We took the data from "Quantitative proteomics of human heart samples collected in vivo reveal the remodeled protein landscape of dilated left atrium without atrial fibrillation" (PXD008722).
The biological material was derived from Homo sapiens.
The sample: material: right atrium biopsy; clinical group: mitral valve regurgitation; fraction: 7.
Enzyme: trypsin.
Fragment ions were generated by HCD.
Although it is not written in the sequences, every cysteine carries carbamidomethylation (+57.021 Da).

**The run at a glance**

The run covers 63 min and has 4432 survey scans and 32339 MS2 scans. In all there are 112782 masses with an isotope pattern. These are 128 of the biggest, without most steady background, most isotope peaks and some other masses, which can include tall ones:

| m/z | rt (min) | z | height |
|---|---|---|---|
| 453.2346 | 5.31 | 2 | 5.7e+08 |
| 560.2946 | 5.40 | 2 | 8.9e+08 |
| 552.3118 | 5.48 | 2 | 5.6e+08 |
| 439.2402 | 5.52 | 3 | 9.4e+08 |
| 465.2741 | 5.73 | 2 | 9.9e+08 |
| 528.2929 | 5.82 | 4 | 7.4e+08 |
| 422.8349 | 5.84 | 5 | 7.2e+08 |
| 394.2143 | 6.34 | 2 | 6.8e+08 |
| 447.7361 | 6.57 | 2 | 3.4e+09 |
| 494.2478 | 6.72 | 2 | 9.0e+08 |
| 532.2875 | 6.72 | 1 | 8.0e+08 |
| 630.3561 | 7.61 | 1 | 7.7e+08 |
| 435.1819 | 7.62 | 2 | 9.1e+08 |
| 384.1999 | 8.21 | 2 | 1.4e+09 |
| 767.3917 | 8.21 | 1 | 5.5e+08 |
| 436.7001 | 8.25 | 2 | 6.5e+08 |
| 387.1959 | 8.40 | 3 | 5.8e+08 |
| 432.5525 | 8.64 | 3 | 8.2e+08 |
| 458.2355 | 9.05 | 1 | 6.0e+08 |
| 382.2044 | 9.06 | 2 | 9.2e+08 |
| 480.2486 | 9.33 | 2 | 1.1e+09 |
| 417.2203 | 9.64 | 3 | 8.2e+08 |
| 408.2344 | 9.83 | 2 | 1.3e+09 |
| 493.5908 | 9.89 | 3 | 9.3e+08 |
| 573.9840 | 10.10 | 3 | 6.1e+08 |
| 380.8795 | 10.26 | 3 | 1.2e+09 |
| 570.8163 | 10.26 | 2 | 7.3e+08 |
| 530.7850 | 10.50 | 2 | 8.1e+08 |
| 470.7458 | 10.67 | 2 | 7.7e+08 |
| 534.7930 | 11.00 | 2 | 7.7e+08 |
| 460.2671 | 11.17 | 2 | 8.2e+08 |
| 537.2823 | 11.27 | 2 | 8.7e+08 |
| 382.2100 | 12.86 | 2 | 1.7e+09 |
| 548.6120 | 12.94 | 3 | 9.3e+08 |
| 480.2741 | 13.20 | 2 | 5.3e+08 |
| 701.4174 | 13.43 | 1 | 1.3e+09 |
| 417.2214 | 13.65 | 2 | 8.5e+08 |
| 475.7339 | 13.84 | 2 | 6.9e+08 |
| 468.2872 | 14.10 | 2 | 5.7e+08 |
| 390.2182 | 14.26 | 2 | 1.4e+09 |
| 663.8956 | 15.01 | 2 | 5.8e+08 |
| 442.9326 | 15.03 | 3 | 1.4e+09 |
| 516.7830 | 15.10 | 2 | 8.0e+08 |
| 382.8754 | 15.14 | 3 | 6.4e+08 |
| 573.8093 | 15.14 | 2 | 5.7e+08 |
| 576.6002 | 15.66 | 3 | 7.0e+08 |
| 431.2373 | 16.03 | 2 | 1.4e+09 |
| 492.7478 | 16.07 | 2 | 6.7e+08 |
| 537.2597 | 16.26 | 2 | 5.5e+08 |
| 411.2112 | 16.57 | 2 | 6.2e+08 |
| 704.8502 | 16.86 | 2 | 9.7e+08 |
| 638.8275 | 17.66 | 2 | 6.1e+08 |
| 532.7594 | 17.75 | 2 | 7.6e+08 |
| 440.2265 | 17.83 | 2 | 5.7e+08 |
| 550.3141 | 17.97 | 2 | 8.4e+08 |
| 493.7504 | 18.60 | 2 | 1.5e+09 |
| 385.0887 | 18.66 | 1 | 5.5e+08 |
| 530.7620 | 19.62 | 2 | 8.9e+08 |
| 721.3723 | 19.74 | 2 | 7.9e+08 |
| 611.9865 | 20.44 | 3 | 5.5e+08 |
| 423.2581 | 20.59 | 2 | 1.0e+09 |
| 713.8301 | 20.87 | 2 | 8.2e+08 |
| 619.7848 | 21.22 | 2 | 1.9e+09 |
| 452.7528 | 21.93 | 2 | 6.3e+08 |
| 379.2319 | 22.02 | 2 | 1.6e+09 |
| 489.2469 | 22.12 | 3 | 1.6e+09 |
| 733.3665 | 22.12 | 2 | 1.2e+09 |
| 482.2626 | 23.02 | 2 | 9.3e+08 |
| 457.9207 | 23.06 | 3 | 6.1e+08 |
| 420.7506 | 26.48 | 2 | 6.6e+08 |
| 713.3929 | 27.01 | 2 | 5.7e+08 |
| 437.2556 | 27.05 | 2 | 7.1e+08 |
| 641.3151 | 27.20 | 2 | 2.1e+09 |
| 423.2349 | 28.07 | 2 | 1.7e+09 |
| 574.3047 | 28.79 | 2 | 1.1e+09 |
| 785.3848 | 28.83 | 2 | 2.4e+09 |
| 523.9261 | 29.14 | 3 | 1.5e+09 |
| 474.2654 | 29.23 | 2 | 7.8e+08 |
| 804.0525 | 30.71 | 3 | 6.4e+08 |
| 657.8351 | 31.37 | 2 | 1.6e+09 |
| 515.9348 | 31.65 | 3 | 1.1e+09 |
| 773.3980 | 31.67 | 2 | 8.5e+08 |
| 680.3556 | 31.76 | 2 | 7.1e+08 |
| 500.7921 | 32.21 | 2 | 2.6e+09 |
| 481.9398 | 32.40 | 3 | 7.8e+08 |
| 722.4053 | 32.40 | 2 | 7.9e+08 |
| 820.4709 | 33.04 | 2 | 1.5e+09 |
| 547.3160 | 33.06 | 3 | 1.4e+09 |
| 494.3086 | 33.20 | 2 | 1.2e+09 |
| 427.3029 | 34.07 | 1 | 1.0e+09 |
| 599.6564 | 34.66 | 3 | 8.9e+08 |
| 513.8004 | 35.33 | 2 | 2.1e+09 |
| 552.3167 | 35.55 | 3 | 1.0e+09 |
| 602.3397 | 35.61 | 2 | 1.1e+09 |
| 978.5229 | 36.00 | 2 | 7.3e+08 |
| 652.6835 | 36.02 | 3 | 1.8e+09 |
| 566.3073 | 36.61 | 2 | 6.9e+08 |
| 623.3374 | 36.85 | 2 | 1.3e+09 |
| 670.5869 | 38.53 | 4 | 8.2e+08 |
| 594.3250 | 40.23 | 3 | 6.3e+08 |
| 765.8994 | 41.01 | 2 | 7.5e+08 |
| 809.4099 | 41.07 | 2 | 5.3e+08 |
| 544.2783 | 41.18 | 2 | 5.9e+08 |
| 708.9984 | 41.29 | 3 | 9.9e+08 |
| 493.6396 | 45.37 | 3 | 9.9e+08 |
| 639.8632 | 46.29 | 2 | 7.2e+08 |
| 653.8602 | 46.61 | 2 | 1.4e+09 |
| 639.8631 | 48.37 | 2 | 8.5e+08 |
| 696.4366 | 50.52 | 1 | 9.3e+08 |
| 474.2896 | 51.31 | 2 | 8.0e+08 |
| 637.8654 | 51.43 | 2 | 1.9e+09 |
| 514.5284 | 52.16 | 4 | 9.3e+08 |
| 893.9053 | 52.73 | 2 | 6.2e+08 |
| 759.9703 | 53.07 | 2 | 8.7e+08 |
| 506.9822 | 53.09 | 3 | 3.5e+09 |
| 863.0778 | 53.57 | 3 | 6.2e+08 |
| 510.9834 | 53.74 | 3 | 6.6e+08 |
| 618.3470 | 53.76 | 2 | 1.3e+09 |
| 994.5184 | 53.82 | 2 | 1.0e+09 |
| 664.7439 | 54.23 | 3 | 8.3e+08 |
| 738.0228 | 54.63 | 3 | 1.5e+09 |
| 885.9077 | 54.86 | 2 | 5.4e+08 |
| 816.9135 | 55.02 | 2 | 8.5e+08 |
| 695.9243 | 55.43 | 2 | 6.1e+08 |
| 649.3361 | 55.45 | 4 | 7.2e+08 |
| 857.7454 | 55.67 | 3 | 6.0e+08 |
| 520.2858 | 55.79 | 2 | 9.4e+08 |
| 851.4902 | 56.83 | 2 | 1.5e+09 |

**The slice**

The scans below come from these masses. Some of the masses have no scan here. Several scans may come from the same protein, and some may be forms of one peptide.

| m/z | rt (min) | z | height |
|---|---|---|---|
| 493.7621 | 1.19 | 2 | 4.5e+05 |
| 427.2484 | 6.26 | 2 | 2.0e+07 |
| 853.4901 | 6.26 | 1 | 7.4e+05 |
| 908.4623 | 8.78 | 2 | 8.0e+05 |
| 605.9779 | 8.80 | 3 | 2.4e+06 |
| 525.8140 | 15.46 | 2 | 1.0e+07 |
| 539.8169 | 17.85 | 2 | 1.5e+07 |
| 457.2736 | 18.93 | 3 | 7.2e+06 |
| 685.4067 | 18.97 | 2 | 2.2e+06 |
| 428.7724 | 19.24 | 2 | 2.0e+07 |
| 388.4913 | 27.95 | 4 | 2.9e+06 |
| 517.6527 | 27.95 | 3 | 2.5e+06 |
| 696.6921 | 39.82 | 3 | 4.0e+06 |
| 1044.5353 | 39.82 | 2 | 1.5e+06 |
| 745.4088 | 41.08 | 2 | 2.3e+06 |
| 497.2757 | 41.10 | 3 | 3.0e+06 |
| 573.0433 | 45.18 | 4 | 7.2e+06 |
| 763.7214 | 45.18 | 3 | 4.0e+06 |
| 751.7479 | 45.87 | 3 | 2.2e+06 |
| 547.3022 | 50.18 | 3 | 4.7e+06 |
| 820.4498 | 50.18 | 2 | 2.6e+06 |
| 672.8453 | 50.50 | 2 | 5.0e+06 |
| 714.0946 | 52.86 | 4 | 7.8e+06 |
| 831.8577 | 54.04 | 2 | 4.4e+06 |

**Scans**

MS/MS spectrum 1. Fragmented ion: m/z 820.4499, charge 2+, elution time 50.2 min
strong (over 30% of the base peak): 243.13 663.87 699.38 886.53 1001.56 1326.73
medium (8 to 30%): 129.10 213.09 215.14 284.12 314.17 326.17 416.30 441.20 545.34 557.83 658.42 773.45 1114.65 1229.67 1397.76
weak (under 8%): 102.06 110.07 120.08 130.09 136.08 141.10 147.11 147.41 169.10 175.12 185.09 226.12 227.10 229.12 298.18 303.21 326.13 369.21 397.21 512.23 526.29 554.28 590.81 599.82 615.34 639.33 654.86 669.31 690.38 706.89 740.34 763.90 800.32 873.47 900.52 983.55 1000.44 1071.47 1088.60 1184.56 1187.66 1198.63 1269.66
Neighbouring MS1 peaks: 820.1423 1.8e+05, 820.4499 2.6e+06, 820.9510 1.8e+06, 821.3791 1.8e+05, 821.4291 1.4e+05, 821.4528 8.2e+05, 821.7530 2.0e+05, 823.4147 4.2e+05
Rank 1: LEAPDIDLDLELRK (99%)
Protein: Titin (TTN, Q8WZ42)
Fragment annotation: 663.87 y11(2+) | 1326.73 y11 | 243.13 b2 | 1001.56 y8 | 699.38 y12(2+) | 886.53 y7 | 1114.65 y9 | 215.14 a2 | 773.45 y6 | 658.42 y5 | 213.09 int(PD) | 1229.67 y10 | 1397.76 y12 | 441.20 int(PDID) | 314.17 b3 | 416.30 y3 | 129.10 y1-H2O | 284.12 int(APD) | 557.83 y9(2+) | 326.17 int(PDI) | 545.34 y4 | 669.31 int(PDIDLD) | 615.34 y10(2+) | 185.09 int(PD-CO) | 654.86 y11-H2O(2+) | 147.11 y1 | 141.10 int(AP-CO) | 303.21 y2 | 169.10 int(AP) | 397.21 int(APDI) | 690.38 y12-H2O(2+) | 102.06 imm E | 554.28 int(PDIDL) | 763.90 y13(2+) | 130.09 y1-NH3 | 229.12 int(DI) | 639.33 b6 | 983.55 y8-H2O

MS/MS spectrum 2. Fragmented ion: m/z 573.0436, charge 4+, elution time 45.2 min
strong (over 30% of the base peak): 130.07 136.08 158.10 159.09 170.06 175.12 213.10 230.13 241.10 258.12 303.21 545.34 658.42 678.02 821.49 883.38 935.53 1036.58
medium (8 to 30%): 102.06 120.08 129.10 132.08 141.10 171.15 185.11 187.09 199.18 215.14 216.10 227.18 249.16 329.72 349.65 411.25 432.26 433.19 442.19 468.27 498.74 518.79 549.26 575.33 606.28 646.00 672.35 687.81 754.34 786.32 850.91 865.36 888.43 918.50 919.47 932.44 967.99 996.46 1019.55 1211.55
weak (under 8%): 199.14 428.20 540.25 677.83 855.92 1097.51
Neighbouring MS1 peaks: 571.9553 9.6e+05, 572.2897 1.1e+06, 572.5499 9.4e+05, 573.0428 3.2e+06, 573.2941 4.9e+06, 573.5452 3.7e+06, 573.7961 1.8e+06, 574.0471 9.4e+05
Rank 1: WAPPKDDGGSEITNYILEKR (99%)
Protein: Titin (TTN, Q8WZ42)
Fragment annotation: 545.34 y4 | 136.08 imm Y | 658.42 y5 | 230.13 a2 | 159.09 imm W | 935.53 y7 | 1036.58 y8 | 821.49 y6 | 303.21 y2 | 258.12 b2 | 678.02 y18(3+) | 175.12 y1 | 432.26 y3 | 199.18 int(IL-CO) | 518.79 y8(2+) | 1019.55 y8-NH3 | 967.99 y17(2+) | 918.50 y7-NH3 | 216.10 int(TN) | 468.27 y7(2+) | 227.18 int(IL) | 575.33 y9(2+) | 215.14 int(IT) | 102.06 imm E | 329.72 y5(2+) | 919.47 y16(2+) | 411.25 y6(2+)

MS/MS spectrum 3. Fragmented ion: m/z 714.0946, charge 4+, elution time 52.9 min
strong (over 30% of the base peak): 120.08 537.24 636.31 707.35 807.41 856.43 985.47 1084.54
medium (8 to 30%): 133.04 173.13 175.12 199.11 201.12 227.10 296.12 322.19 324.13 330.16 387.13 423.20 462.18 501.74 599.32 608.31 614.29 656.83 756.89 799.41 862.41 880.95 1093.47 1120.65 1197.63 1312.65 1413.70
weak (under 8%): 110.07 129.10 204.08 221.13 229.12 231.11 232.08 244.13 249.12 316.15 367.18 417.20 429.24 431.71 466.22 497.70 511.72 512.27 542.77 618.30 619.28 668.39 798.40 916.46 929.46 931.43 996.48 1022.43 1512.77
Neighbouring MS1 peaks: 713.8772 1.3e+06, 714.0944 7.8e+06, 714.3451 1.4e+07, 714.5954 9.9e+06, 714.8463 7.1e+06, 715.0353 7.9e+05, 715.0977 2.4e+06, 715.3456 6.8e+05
Rank 1: AN[+0.9840]HVNVPECAFTVTDLVEGGKYEFR (95%)
Protein: Titin (TTN, Q8WZ42)
Fragment annotation: 636.31 b6 | 985.47 y8 | 856.43 y7 | 120.08 imm F | 707.35 y12(2+) | 1084.54 y9 | 807.41 y14(2+) | 537.24 b5 | 880.95 y15(2+) | 1413.70 y12 | 756.89 y13(2+) | 227.10 int(PE) | 322.19 y2 | 133.04 imm C(cam) | 1312.65 y11 | 173.13 int(TV-CO) | 862.41 b8 | 1093.47 b10 | 201.12 int(TV) | 324.13 b3 | 423.20 b4 | 608.31 a6 | 1197.63 y10 | 330.16 int(TDL) | 656.83 y11(2+) | 387.13 int(PEC) | 614.29 y4 | 599.32 y10(2+) | 799.41 y6 | 199.11 int(PE-CO) | 175.12 y1 | 249.12 int(FT) | 1022.43 b9 | 429.24 int(VTDL) | 367.18 b7(2+) | 232.08 int(CA) | 916.46 y16(2+) | 542.77 y9(2+) | 316.15 int(VTD) | 110.07 imm H | 618.30 b6-H2O | 231.11 int(FT-H2O) | 619.28 b6-NH3 | 221.13 int(FT-CO) | 417.20 int(TVTD) | 204.08 int(CA-CO) | 431.71 b8(2+) | 996.48 y17(2+) | 229.12 int(DL) | 511.72 b9(2+) | 798.40 y14-H2O(2+) | 1512.77 y13

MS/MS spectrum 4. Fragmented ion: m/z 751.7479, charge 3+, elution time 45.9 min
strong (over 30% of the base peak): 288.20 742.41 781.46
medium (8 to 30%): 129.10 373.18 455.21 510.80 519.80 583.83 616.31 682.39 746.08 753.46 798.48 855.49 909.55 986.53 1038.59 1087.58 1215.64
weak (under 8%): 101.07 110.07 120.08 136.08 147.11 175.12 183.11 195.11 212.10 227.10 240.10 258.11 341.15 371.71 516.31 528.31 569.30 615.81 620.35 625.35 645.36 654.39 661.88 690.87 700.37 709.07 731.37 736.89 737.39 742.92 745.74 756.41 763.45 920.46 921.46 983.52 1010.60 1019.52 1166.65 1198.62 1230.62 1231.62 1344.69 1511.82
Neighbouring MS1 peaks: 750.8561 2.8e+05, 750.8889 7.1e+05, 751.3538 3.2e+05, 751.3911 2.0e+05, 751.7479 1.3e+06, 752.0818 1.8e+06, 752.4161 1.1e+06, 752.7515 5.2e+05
Rank 1: ESRPVIVKEQTMLPELDLR (99%)
Protein: Titin (TTN, Q8WZ42)
Fragment annotation: 742.41 y6 | 288.20 y2 | 781.46 b7 | 855.49 y7 | 682.39 b6 | 1087.58 y9 | 986.53 y8 | 909.55 b8 | 753.46 a7 | 746.08 precursor-NH3(3+) | 519.80 b9(2+) | 373.18 b3 | 583.83 b10(2+) | 1038.59 b9 | 455.21 int(PELD) | 1215.64 y10 | 510.80 b9-H2O(2+) | 569.30 b5 | 175.12 y1 | 983.52 b17(2+) | 371.71 y6(2+) | 745.74 precursor-H2O(3+) | 1344.69 y11 | 516.31 y4 | 654.39 a6 | 690.87 b12-H2O(2+) | 645.36 y5 | 756.41 b13(2+) | 625.35 b11-H2O(2+) | 1511.82 b13 | 763.45 b7-H2O | 258.11 int(EQ) | 227.10 int(PE) | 1198.62 y10-NH3 | 737.39 y12(2+) iso1 | 101.07 imm Q | 240.10 int(EQ-H2O) | 1010.60 a9 | 736.89 y12(2+) | 1166.65 b10

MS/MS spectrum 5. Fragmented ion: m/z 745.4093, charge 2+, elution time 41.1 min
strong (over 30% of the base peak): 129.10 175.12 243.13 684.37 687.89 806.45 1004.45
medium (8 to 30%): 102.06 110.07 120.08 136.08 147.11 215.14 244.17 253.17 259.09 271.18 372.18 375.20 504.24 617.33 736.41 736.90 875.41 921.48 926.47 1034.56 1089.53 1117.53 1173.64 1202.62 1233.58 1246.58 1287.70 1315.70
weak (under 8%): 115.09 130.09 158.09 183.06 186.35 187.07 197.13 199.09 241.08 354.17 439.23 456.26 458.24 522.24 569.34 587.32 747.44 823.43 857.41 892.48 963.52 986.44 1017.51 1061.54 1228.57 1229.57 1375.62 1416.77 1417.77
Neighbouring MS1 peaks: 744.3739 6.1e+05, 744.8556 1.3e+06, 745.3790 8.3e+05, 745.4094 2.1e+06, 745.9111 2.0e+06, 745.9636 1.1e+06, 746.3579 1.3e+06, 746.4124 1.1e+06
Rank 1: DAIRIDGGQYILR (99%)
Protein: Titin (TTN, Q8WZ42)
Fragment annotation: 687.89 y12(2+) | 806.45 y7 | 175.12 y1 | 684.37 b6 | 921.48 y8 | 1034.56 y9 | 736.90 precursor-NH3(2+) | 1089.53 b10 | 926.47 b9 | 136.08 imm Y | 1173.64 y10-NH3 | 1202.62 b11 | 1315.70 b12 | 736.41 precursor-H2O(2+) | 271.18 y2-NH3 | 1287.70 a12 | 456.26 b4 | 187.07 b2 | 569.34 b5 | 587.32 y10-NH3(2+) | 439.23 b4-NH3 | 1061.54 a10 | 158.09 y1-NH3

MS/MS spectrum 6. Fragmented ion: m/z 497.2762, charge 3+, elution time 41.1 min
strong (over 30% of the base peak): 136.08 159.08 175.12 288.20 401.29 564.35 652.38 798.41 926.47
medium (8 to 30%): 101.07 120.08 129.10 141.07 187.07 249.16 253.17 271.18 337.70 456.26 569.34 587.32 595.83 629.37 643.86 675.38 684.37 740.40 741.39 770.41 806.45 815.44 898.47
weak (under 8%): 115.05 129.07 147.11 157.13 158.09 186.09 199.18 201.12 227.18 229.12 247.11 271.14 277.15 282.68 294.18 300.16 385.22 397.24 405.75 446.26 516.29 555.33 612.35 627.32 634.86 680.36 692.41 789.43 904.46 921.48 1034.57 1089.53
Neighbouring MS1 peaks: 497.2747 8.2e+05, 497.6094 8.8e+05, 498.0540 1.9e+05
The same neutral mass as scan 5, at another charge and at about the same time. Recurring here: scan 5's b5, b6, b9, b10, y1, y7, y8 and y9.
Rank 1: DAIRIDGGQYILR (99%)
Protein: Titin (TTN, Q8WZ42)
Fragment annotation: 564.35 y4 | 159.08 a2 | 401.29 y3 | 136.08 imm Y | 652.38 y11(2+) | 288.20 y2 | 175.12 y1 | 798.41 b8 | 926.47 b9 | 684.37 b6 | 643.86 y11-NH3(2+) | 187.07 b2 | 271.18 y2-NH3 | 587.32 y10-NH3(2+) | 595.83 y10(2+) | 675.38 y5-NH3 | 806.45 y7 | 101.07 imm Q | 741.39 b7 | 456.26 b4 | 898.47 a9 | 249.16 int(YI-CO) | 569.34 b5 | 770.41 a8 | 692.41 y5 | 199.18 int(IL-CO) | 158.09 y1-NH3 | 385.22 int(RID) | 789.43 y7-NH3 | 921.48 y8 | 115.05 int(GG) | 277.15 int(YI) | 201.12 int(ID-CO) | 186.09 int(GQ) | 227.18 int(IL) | 1089.53 b10 | 282.68 y4(2+) | 229.12 int(ID) | 300.16 b3 | 1034.57 y9

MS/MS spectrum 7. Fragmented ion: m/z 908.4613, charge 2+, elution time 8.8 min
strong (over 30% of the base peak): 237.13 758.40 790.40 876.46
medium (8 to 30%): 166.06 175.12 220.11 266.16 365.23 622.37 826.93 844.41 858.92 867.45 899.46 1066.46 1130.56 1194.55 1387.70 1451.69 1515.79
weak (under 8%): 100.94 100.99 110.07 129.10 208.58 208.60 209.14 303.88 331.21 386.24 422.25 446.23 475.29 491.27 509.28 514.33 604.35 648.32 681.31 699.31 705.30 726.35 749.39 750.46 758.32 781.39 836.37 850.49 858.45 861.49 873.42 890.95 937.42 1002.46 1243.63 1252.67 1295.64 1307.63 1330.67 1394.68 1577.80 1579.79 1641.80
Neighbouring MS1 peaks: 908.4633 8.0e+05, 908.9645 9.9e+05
Rank 1: VHKGSIKETHYM[+15.9949]VDR (99%)
Protein: Titin (TTN, Q8WZ42)
Fragment annotation: 876.46 precursor-CH4SO(2+) | 237.13 b2 | 790.40 y13(2+) | 758.40 y13-CH4SO(2+) | 1387.70 y12-CH4SO | 1451.69 y12 | 175.12 y1 | 858.92 y14(2+) | 826.93 y14-CH4SO(2+) | 1515.79 y13-CH4SO | 899.46 precursor-H2O(2+) | 1194.55 y9 | 622.37 b6 | 266.16 int(HK) | 365.23 b3 | 1066.46 y8 | 1130.56 y9-CH4SO | 1002.46 y8-CH4SO | 1579.79 y13 | 209.14 a2 | 937.42 y7 | 1641.80 b14 | 873.42 y7-CH4SO | 422.25 b4 | 836.37 y6 | 1330.67 y11-CH4SO | 604.35 b6-H2O | 509.28 b5 | 750.46 b7 | 1307.63 y10 | 1577.80 b14-CH4SO | 726.35 y12(2+) | 110.07 imm H | 861.49 b8-H2O | 699.31 y5 | 781.39 y13-H2O(2+) | 386.24 int(KGSI) | 491.27 b5-H2O | 681.31 y5-H2O

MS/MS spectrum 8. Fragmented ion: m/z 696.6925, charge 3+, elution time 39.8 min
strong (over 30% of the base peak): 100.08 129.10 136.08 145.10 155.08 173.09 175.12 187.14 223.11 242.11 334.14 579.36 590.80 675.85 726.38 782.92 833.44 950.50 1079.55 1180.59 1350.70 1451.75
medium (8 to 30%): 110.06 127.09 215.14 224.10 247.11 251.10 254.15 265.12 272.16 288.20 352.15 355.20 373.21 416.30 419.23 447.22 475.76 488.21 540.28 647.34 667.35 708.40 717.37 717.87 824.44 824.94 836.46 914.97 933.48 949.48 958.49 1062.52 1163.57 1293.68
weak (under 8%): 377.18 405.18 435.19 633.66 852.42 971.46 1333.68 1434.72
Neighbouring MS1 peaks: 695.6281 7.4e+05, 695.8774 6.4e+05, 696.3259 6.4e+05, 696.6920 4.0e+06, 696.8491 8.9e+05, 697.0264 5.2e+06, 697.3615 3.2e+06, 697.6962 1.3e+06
Rank 1: ATSYTITGLTENQEYKIR (99%)
Protein: Titin (TTN, Q8WZ42)
Fragment annotation: 726.38 y12(2+) | 1180.59 y9 | 1350.70 y11 | 950.50 y7 | 1451.75 y12 | 675.85 y11(2+) | 145.10 a2 | 1079.55 y8 | 223.11 int(SY-CO) | 136.08 imm Y | 173.09 b2 | 187.14 int(TI-CO) | 242.11 b3-H2O | 833.44 y14(2+) | 782.92 y13(2+) | 579.36 y4 | 334.14 int(TSY-H2O) | 155.08 b2-H2O | 175.12 y1 | 590.80 y9(2+) | 352.15 int(TSY) | 215.14 int(TI) | 836.46 y6 | 708.40 y5 | 251.10 int(SY) | 288.20 y2 | 416.30 y3 | 717.87 y12-NH3(2+) | 958.49 y16(2+) | 647.34 y10(2+) | 1293.68 y10 | 272.16 int(ITG) | 933.48 y7-NH3 | 254.15 int(ITG-H2O) | 1163.57 y9-NH3 | 914.97 y15(2+) | 717.37 y12-H2O(2+) | 824.94 y14-H2O(2+) iso1 | 1062.52 y8-NH3 | 373.21 int(TITG) | 265.12 int(YT) | 667.35 y11-NH3(2+) | 824.44 y14-H2O(2+) | 475.76 y7(2+) | 949.48 y16-H2O(2+) | 540.28 y8(2+) | 247.11 int(YT-H2O) | 1333.68 y11-NH3 | 1434.72 y12-NH3 | 405.18 b4-H2O

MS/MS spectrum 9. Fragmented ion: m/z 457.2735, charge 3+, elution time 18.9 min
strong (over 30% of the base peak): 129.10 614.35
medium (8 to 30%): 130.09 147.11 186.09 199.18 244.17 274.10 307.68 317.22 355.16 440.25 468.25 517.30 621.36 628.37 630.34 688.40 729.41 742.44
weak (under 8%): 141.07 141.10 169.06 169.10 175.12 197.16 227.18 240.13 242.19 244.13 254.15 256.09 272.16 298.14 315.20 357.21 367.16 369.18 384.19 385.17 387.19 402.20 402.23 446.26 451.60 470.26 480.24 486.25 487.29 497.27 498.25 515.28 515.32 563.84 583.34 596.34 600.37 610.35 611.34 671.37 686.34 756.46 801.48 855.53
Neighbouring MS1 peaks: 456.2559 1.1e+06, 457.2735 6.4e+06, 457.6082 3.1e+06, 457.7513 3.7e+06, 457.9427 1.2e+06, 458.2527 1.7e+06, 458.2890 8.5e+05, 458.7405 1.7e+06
Rank 1: KDGTLLKPAEGIK (99%)
Protein: Titin (TTN, Q8WZ42)
Fragment annotation: 129.10 y1-H2O | 614.35 y6 | 307.68 y6(2+) | 147.11 y1 | 355.16 int(PAEG) | 130.09 y1-NH3 | 517.30 y5 | 628.37 b6 | 742.44 y7 | 621.36 y12(2+) | 317.22 y3 | 199.18 int(LL-CO) | 468.25 int(PAEGI) | 274.10 int(DGT) | 515.28 b5 | 169.10 int(PA) | 497.27 b5-H2O | 446.26 y4 | 451.60 precursor-NH3(3+) | 600.37 a6 | 298.14 int(PAE) | 596.34 y6-H2O | 855.53 y8 | 254.15 int(GTL-H2O) | 498.25 b5-NH3 | 244.13 b2 | 610.35 b6-H2O | 256.09 int(DGT-H2O) | 141.10 int(PA-CO) | 242.19 y2-H2O | 387.19 int(DGTL) | 756.46 b7 | 227.18 int(LL) | 487.29 a5 | 611.34 b6-NH3 | 385.17 b4-NH3 | 563.84 y11(2+) | 272.16 int(GTL) | 384.19 b4-H2O | 402.20 b4
Probable co-eluting peptide: ANVDISAPK (2+, m/z 457.75): 186.09 b2 | 244.17 y2 | 315.20 y3 | 402.23 y4 | 515.32 y5 | 630.34 y6 | 729.41 y7

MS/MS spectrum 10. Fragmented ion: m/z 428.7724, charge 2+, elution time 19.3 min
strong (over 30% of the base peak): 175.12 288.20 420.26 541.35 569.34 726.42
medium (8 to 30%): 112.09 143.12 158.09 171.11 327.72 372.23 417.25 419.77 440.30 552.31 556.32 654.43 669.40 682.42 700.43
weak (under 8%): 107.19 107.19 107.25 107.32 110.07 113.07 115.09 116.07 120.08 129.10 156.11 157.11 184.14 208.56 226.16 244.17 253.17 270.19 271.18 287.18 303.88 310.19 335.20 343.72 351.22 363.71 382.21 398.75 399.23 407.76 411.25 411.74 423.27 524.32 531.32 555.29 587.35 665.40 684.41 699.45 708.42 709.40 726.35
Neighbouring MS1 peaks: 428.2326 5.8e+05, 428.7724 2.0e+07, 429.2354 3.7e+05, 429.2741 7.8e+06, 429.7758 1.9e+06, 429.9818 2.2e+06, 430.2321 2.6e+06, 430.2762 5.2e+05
Rank 1: LGLREIR (80%); GLLRELR (5%)
Fragment annotation, taking the likeliest candidate: 288.20 y2 | 726.42 y6-NH3 | 569.34 b5 | 175.12 y1 | 420.26 precursor-NH3(2+) | 541.35 a5 | 654.43 a6 | 440.30 b4 | 682.42 b6 | 669.40 y5-NH3 | 556.32 y4-NH3 | 417.25 y3 | 171.11 b2 | 372.23 y6(2+) | 419.77 precursor-H2O(2+) | 143.12 a2 | 552.31 b5-NH3 | 112.09 imm R-NH3 | 158.09 y1-NH3 | 271.18 y2-NH3 | 335.20 y5-NH3(2+) | 343.72 y5(2+) | 399.23 y3-H2O | 287.18 y4(2+) | 423.27 b4-NH3 | 665.40 b6-NH3 | 157.11 y1-H2O | 363.71 y6-NH3(2+) | 270.19 y2-H2O

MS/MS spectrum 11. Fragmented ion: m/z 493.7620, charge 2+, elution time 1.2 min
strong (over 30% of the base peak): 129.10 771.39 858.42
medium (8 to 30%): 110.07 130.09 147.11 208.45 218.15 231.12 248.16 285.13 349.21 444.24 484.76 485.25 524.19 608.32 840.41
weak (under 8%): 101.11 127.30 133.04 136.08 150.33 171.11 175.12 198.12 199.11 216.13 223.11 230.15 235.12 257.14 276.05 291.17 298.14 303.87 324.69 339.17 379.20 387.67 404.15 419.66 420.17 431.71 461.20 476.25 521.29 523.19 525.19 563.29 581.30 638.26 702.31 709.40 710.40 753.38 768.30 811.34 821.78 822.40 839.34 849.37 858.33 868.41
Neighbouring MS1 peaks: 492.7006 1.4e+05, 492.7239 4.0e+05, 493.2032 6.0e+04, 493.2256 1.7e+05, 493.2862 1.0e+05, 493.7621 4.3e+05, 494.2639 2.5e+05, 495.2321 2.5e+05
Rank 1: KSYSTATTK (99%)
Protein: Titin (TTN, Q8WZ42)
Fragment annotation: 129.10 y1-H2O | 858.42 y8 | 771.39 y7 | 147.11 y1 | 130.09 y1-NH3 | 608.32 y6 | 485.25 precursor-NH3(2+) | 840.41 b8 | 349.21 y3 | 484.76 precursor-H2O(2+) | 248.16 y2 | 101.11 a1 | 521.29 y5 | 198.12 b2-H2O | 822.40 b8-H2O | 199.11 b2-NH3 | 230.15 y2-H2O | 136.08 imm Y | 216.13 b2 | 753.38 y7-H2O | 379.20 b3

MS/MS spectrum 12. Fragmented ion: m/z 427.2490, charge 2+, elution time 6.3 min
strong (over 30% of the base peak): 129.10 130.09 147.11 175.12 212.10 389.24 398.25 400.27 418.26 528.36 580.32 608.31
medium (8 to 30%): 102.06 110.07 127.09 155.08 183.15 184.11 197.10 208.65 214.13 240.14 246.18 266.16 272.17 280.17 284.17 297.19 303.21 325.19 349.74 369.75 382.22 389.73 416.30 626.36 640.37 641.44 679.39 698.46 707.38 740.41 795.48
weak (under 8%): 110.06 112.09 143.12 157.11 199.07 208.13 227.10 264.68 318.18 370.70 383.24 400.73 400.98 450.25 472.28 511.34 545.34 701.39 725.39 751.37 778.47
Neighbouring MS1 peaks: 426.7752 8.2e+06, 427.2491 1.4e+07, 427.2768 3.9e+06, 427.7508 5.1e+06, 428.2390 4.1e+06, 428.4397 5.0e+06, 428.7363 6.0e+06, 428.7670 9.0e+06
Rank 1: GRPAPEVK (95%)
Protein: Titin (TTN, Q8WZ42)
Fragment annotation: 608.31 b6 | 129.10 y1-H2O | 147.11 y1 | 130.09 y1-NH3 | 580.32 a6 | 246.18 y2 | 389.73 y7-H2O(2+) | 679.39 a7 | 707.38 b7 | 197.10 b2-NH3 | 382.22 b4 | 102.06 imm E | 240.14 b5(2+) | 214.13 b2 | 640.37 y6 | 472.28 y4 | 112.09 imm R-NH3

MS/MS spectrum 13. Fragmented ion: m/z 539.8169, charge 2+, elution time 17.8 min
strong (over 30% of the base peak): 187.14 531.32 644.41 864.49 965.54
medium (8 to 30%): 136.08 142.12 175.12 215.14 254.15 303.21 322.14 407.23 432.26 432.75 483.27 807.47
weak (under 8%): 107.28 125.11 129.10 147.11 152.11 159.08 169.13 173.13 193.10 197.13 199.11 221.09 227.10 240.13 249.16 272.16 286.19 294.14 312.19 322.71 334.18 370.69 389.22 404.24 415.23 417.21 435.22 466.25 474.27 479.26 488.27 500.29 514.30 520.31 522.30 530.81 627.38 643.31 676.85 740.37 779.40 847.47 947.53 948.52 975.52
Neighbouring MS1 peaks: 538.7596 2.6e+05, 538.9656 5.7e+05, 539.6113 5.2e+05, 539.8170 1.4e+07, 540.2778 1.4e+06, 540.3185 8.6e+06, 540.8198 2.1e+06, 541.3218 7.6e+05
Rank 1: LTGYIVEKR (50%); ITGYIVEKR (50%)
Protein: Titin (TTN, Q8WZ42)
Fragment annotation, taking the likeliest candidate: 864.49 y7 | 644.41 y5 | 531.32 y4 | 965.54 y8 | 187.14 a2 | 483.27 y8(2+) | 303.21 y2 | 215.14 b2 | 175.12 y1 | 432.75 y7(2+) | 136.08 imm Y | 254.15 b3-H2O | 807.47 y6 | 432.26 y3 | 407.23 a4 | 322.14 int(TGY) | 404.24 y6(2+) | 197.13 b2-H2O | 193.10 int(GY-CO) | 435.22 b4 | 322.71 y5(2+) | 272.16 b3 | 334.18 int(GYI) | 847.47 y7-NH3 | 221.09 int(GY) | 530.81 precursor-H2O(2+) | 159.08 int(TG) | 474.27 y8-H2O(2+) | 948.52 y8-NH3 | 514.30 y4-NH3 | 947.53 y8-H2O | 627.38 y5-NH3 | 415.23 y3-NH3 | 417.21 b4-H2O | 286.19 y2-NH3

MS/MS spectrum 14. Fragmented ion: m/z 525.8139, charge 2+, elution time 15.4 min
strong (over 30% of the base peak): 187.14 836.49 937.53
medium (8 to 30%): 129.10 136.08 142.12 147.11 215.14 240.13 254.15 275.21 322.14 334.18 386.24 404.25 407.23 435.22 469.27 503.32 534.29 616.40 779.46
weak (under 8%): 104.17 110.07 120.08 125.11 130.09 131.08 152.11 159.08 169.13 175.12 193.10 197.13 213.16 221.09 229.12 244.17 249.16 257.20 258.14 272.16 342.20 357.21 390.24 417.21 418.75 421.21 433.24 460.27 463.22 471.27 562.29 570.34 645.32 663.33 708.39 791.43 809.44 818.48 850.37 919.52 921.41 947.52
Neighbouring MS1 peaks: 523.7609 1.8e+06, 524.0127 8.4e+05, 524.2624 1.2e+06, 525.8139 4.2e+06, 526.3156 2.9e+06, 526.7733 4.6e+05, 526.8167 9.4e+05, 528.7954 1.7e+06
Rank 1: ITGYIVEKK (99%)
Protein: Titin (TTN, Q8WZ42)
Fragment annotation: 836.49 y7 | 937.53 y8 | 187.14 a2 | 215.14 b2 | 129.10 y1-H2O | 503.32 y4 | 616.40 y5 | 275.21 y2 | 469.27 y8(2+) | 334.18 int(GYI) | 404.25 y3 | 136.08 imm Y | 322.14 int(TGY) | 240.13 int(EK-H2O) | 779.46 y6 | 435.22 b4 | 407.23 a4 | 254.15 b3-H2O | 147.11 y1 | 386.24 y3-H2O | 433.24 int(GYIV) | 418.75 y7(2+) | 258.14 int(EK) | 193.10 int(GY-CO) | 919.52 y8-H2O | 130.09 y1-NH3 | 221.09 int(GY) | 257.20 y2-H2O | 357.21 int(VEK) | 197.13 b2-H2O | 159.08 int(TG) | 390.24 y6(2+) | 342.20 int(IVE) | 417.21 b4-H2O | 213.16 int(IV) | 272.16 b3 | 229.12 int(VE) | 818.48 y7-H2O | 131.08 int(TG-CO) | 244.17 a3 | 460.27 y8-H2O(2+)

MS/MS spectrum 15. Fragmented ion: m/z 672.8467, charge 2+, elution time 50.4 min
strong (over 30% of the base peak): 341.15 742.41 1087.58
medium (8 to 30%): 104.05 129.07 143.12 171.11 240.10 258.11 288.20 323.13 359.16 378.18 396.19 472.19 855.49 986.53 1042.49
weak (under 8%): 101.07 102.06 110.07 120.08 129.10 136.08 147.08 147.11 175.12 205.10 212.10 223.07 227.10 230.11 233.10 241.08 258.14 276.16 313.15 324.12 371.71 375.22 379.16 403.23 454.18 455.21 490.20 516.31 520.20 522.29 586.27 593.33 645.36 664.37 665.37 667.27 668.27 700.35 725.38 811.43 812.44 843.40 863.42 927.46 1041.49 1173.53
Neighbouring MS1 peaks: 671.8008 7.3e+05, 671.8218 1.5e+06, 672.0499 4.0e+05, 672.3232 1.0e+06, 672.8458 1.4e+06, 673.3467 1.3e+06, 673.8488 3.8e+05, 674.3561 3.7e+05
Against scan 4, this peptide measures about 908.54 Da lighter. Recurring here: scan 4's y2, y4, y5, y6, y6(2+), y7, y8 and y9. Moved by the same mass: scan 4's b10 to 258.11 (b2 here).
Rank 1: EQTMLPELDLR (99%)
Protein: Titin (TTN, Q8WZ42)
Fragment annotation: 742.41 y6 | 341.15 b3-H2O | 1087.58 y9 | 288.20 y2 | 855.49 y7 | 986.53 y8 | 240.10 b2-H2O | 104.05 imm M | 258.11 b2 | 359.16 b3 | 472.19 b4-H2O | 516.31 y4 | 175.12 y1 | 102.06 a1 | 233.10 int(TM) | 371.71 y6(2+) | 241.08 b2-NH3 | 455.21 int(PELD) | 725.38 y6-NH3 | 645.36 y5 | 227.10 int(PE) | 490.20 b4 | 403.23 y3 | 101.07 imm Q | 205.10 int(TM-CO) | 230.11 a2

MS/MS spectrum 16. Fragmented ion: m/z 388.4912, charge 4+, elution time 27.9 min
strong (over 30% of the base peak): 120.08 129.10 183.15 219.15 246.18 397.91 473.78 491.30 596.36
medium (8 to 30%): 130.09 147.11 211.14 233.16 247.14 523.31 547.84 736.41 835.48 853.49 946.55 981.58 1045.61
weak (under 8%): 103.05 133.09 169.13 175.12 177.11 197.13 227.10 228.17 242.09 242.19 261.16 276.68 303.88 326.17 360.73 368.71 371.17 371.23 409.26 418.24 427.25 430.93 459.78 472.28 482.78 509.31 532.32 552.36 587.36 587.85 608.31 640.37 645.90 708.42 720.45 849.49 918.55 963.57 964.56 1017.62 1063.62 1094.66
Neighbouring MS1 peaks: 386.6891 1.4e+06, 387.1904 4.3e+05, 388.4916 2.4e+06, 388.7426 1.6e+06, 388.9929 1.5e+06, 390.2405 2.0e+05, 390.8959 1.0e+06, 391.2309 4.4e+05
Compared with scan 12, this peptide measures about 697.45 Da heavier. The peaks in common include scan 12's y1, y2, y4 and y6.
Rank 1: LFVPIKGRPAPEVK (99%)
Protein: Titin (TTN, Q8WZ42)
Fragment annotation: 596.36 y11(2+) | 120.08 imm F | 219.15 int(FV-CO) | 397.91 y11(3+) | 183.15 int(PI-CO) | 491.30 y9(2+) | 129.10 y1-H2O | 246.18 y2 | 147.11 y1 | 547.84 y10(2+) | 981.58 y9 | 130.09 y1-NH3 | 853.49 y8 | 233.16 a2 | 211.14 int(PI) | 247.14 int(FV) | 835.48 y8-H2O | 261.16 b2 | 427.25 y8(2+) | 640.37 y6 | 587.85 y11-NH3(2+) | 1094.66 y10 | 472.28 y4 | 430.93 y12(3+) | 552.36 int(PIKGR) | 228.17 y2-H2O | 482.78 y9-NH3(2+) | 587.36 y11-H2O(2+) | 242.19 int(IK) | 227.10 int(PE) | 645.90 y12(2+) | 169.13 int(VP-CO) | 197.13 int(VP) | 418.24 y8-H2O(2+) | 964.56 y9-NH3 | 963.57 y9-H2O | 326.17 int(PEV)

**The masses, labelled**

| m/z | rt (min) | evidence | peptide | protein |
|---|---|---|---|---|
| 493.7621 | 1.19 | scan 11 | KSYSTATTK | TTN |
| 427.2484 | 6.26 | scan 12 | GRPAPEVK | TTN |
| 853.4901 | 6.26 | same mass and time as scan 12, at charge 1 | GRPAPEVK | TTN |
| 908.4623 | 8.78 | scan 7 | VHKGSIKETHYM[+15.9949]VDR | TTN |
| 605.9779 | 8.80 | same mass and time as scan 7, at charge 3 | VHKGSIKETHYM[+15.9949]VDR | TTN |
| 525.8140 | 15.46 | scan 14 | ITGYIVEKK | TTN |
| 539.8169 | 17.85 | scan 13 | LTGYIVEKR (I or L uncertain) | TTN |
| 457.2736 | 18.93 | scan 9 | KDGTLLKPAEGIK | TTN |
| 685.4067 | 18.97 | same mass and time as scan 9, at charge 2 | KDGTLLKPAEGIK | TTN |
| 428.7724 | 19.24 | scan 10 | LGLREIR (uncertain) | - |
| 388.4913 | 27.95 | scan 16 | LFVPIKGRPAPEVK | TTN |
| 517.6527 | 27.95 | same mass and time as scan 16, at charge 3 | LFVPIKGRPAPEVK | TTN |
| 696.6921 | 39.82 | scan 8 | ATSYTITGLTENQEYKIR | TTN |
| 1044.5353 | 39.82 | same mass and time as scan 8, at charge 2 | ATSYTITGLTENQEYKIR | TTN |
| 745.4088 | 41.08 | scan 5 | DAIRIDGGQYILR | TTN |
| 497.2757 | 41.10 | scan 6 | DAIRIDGGQYILR | TTN |
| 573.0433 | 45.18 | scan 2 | WAPPKDDGGSEITNYILEKR | TTN |
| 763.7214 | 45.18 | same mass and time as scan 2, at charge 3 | WAPPKDDGGSEITNYILEKR | TTN |
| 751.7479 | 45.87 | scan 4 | ESRPVIVKEQTMLPELDLR | TTN |
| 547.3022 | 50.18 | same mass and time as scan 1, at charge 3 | LEAPDIDLDLELRK | TTN |
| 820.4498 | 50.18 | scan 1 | LEAPDIDLDLELRK | TTN |
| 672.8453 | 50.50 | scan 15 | EQTMLPELDLR | TTN |
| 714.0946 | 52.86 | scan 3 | AN[+0.9840]HVNVPECAFTVTDLVEGGKYEFR | TTN |
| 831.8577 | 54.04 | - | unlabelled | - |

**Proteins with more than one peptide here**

- Scans 1, 2, 3, 4, 5, 6, 7, 8, 9, 11, 12, 13, 14, 15 and 16: 14 peptides of Titin (TTN, Q8WZ42). These scans cover residues 19077-19091, 20258-20270, 21024-21043, 21232-21240, 21250-21274, 21839-21847, 21977-21995, 22740-22757, 22807-22820, 23397-23405, 23864-23877 and 24614-24626 of its 34350 residues.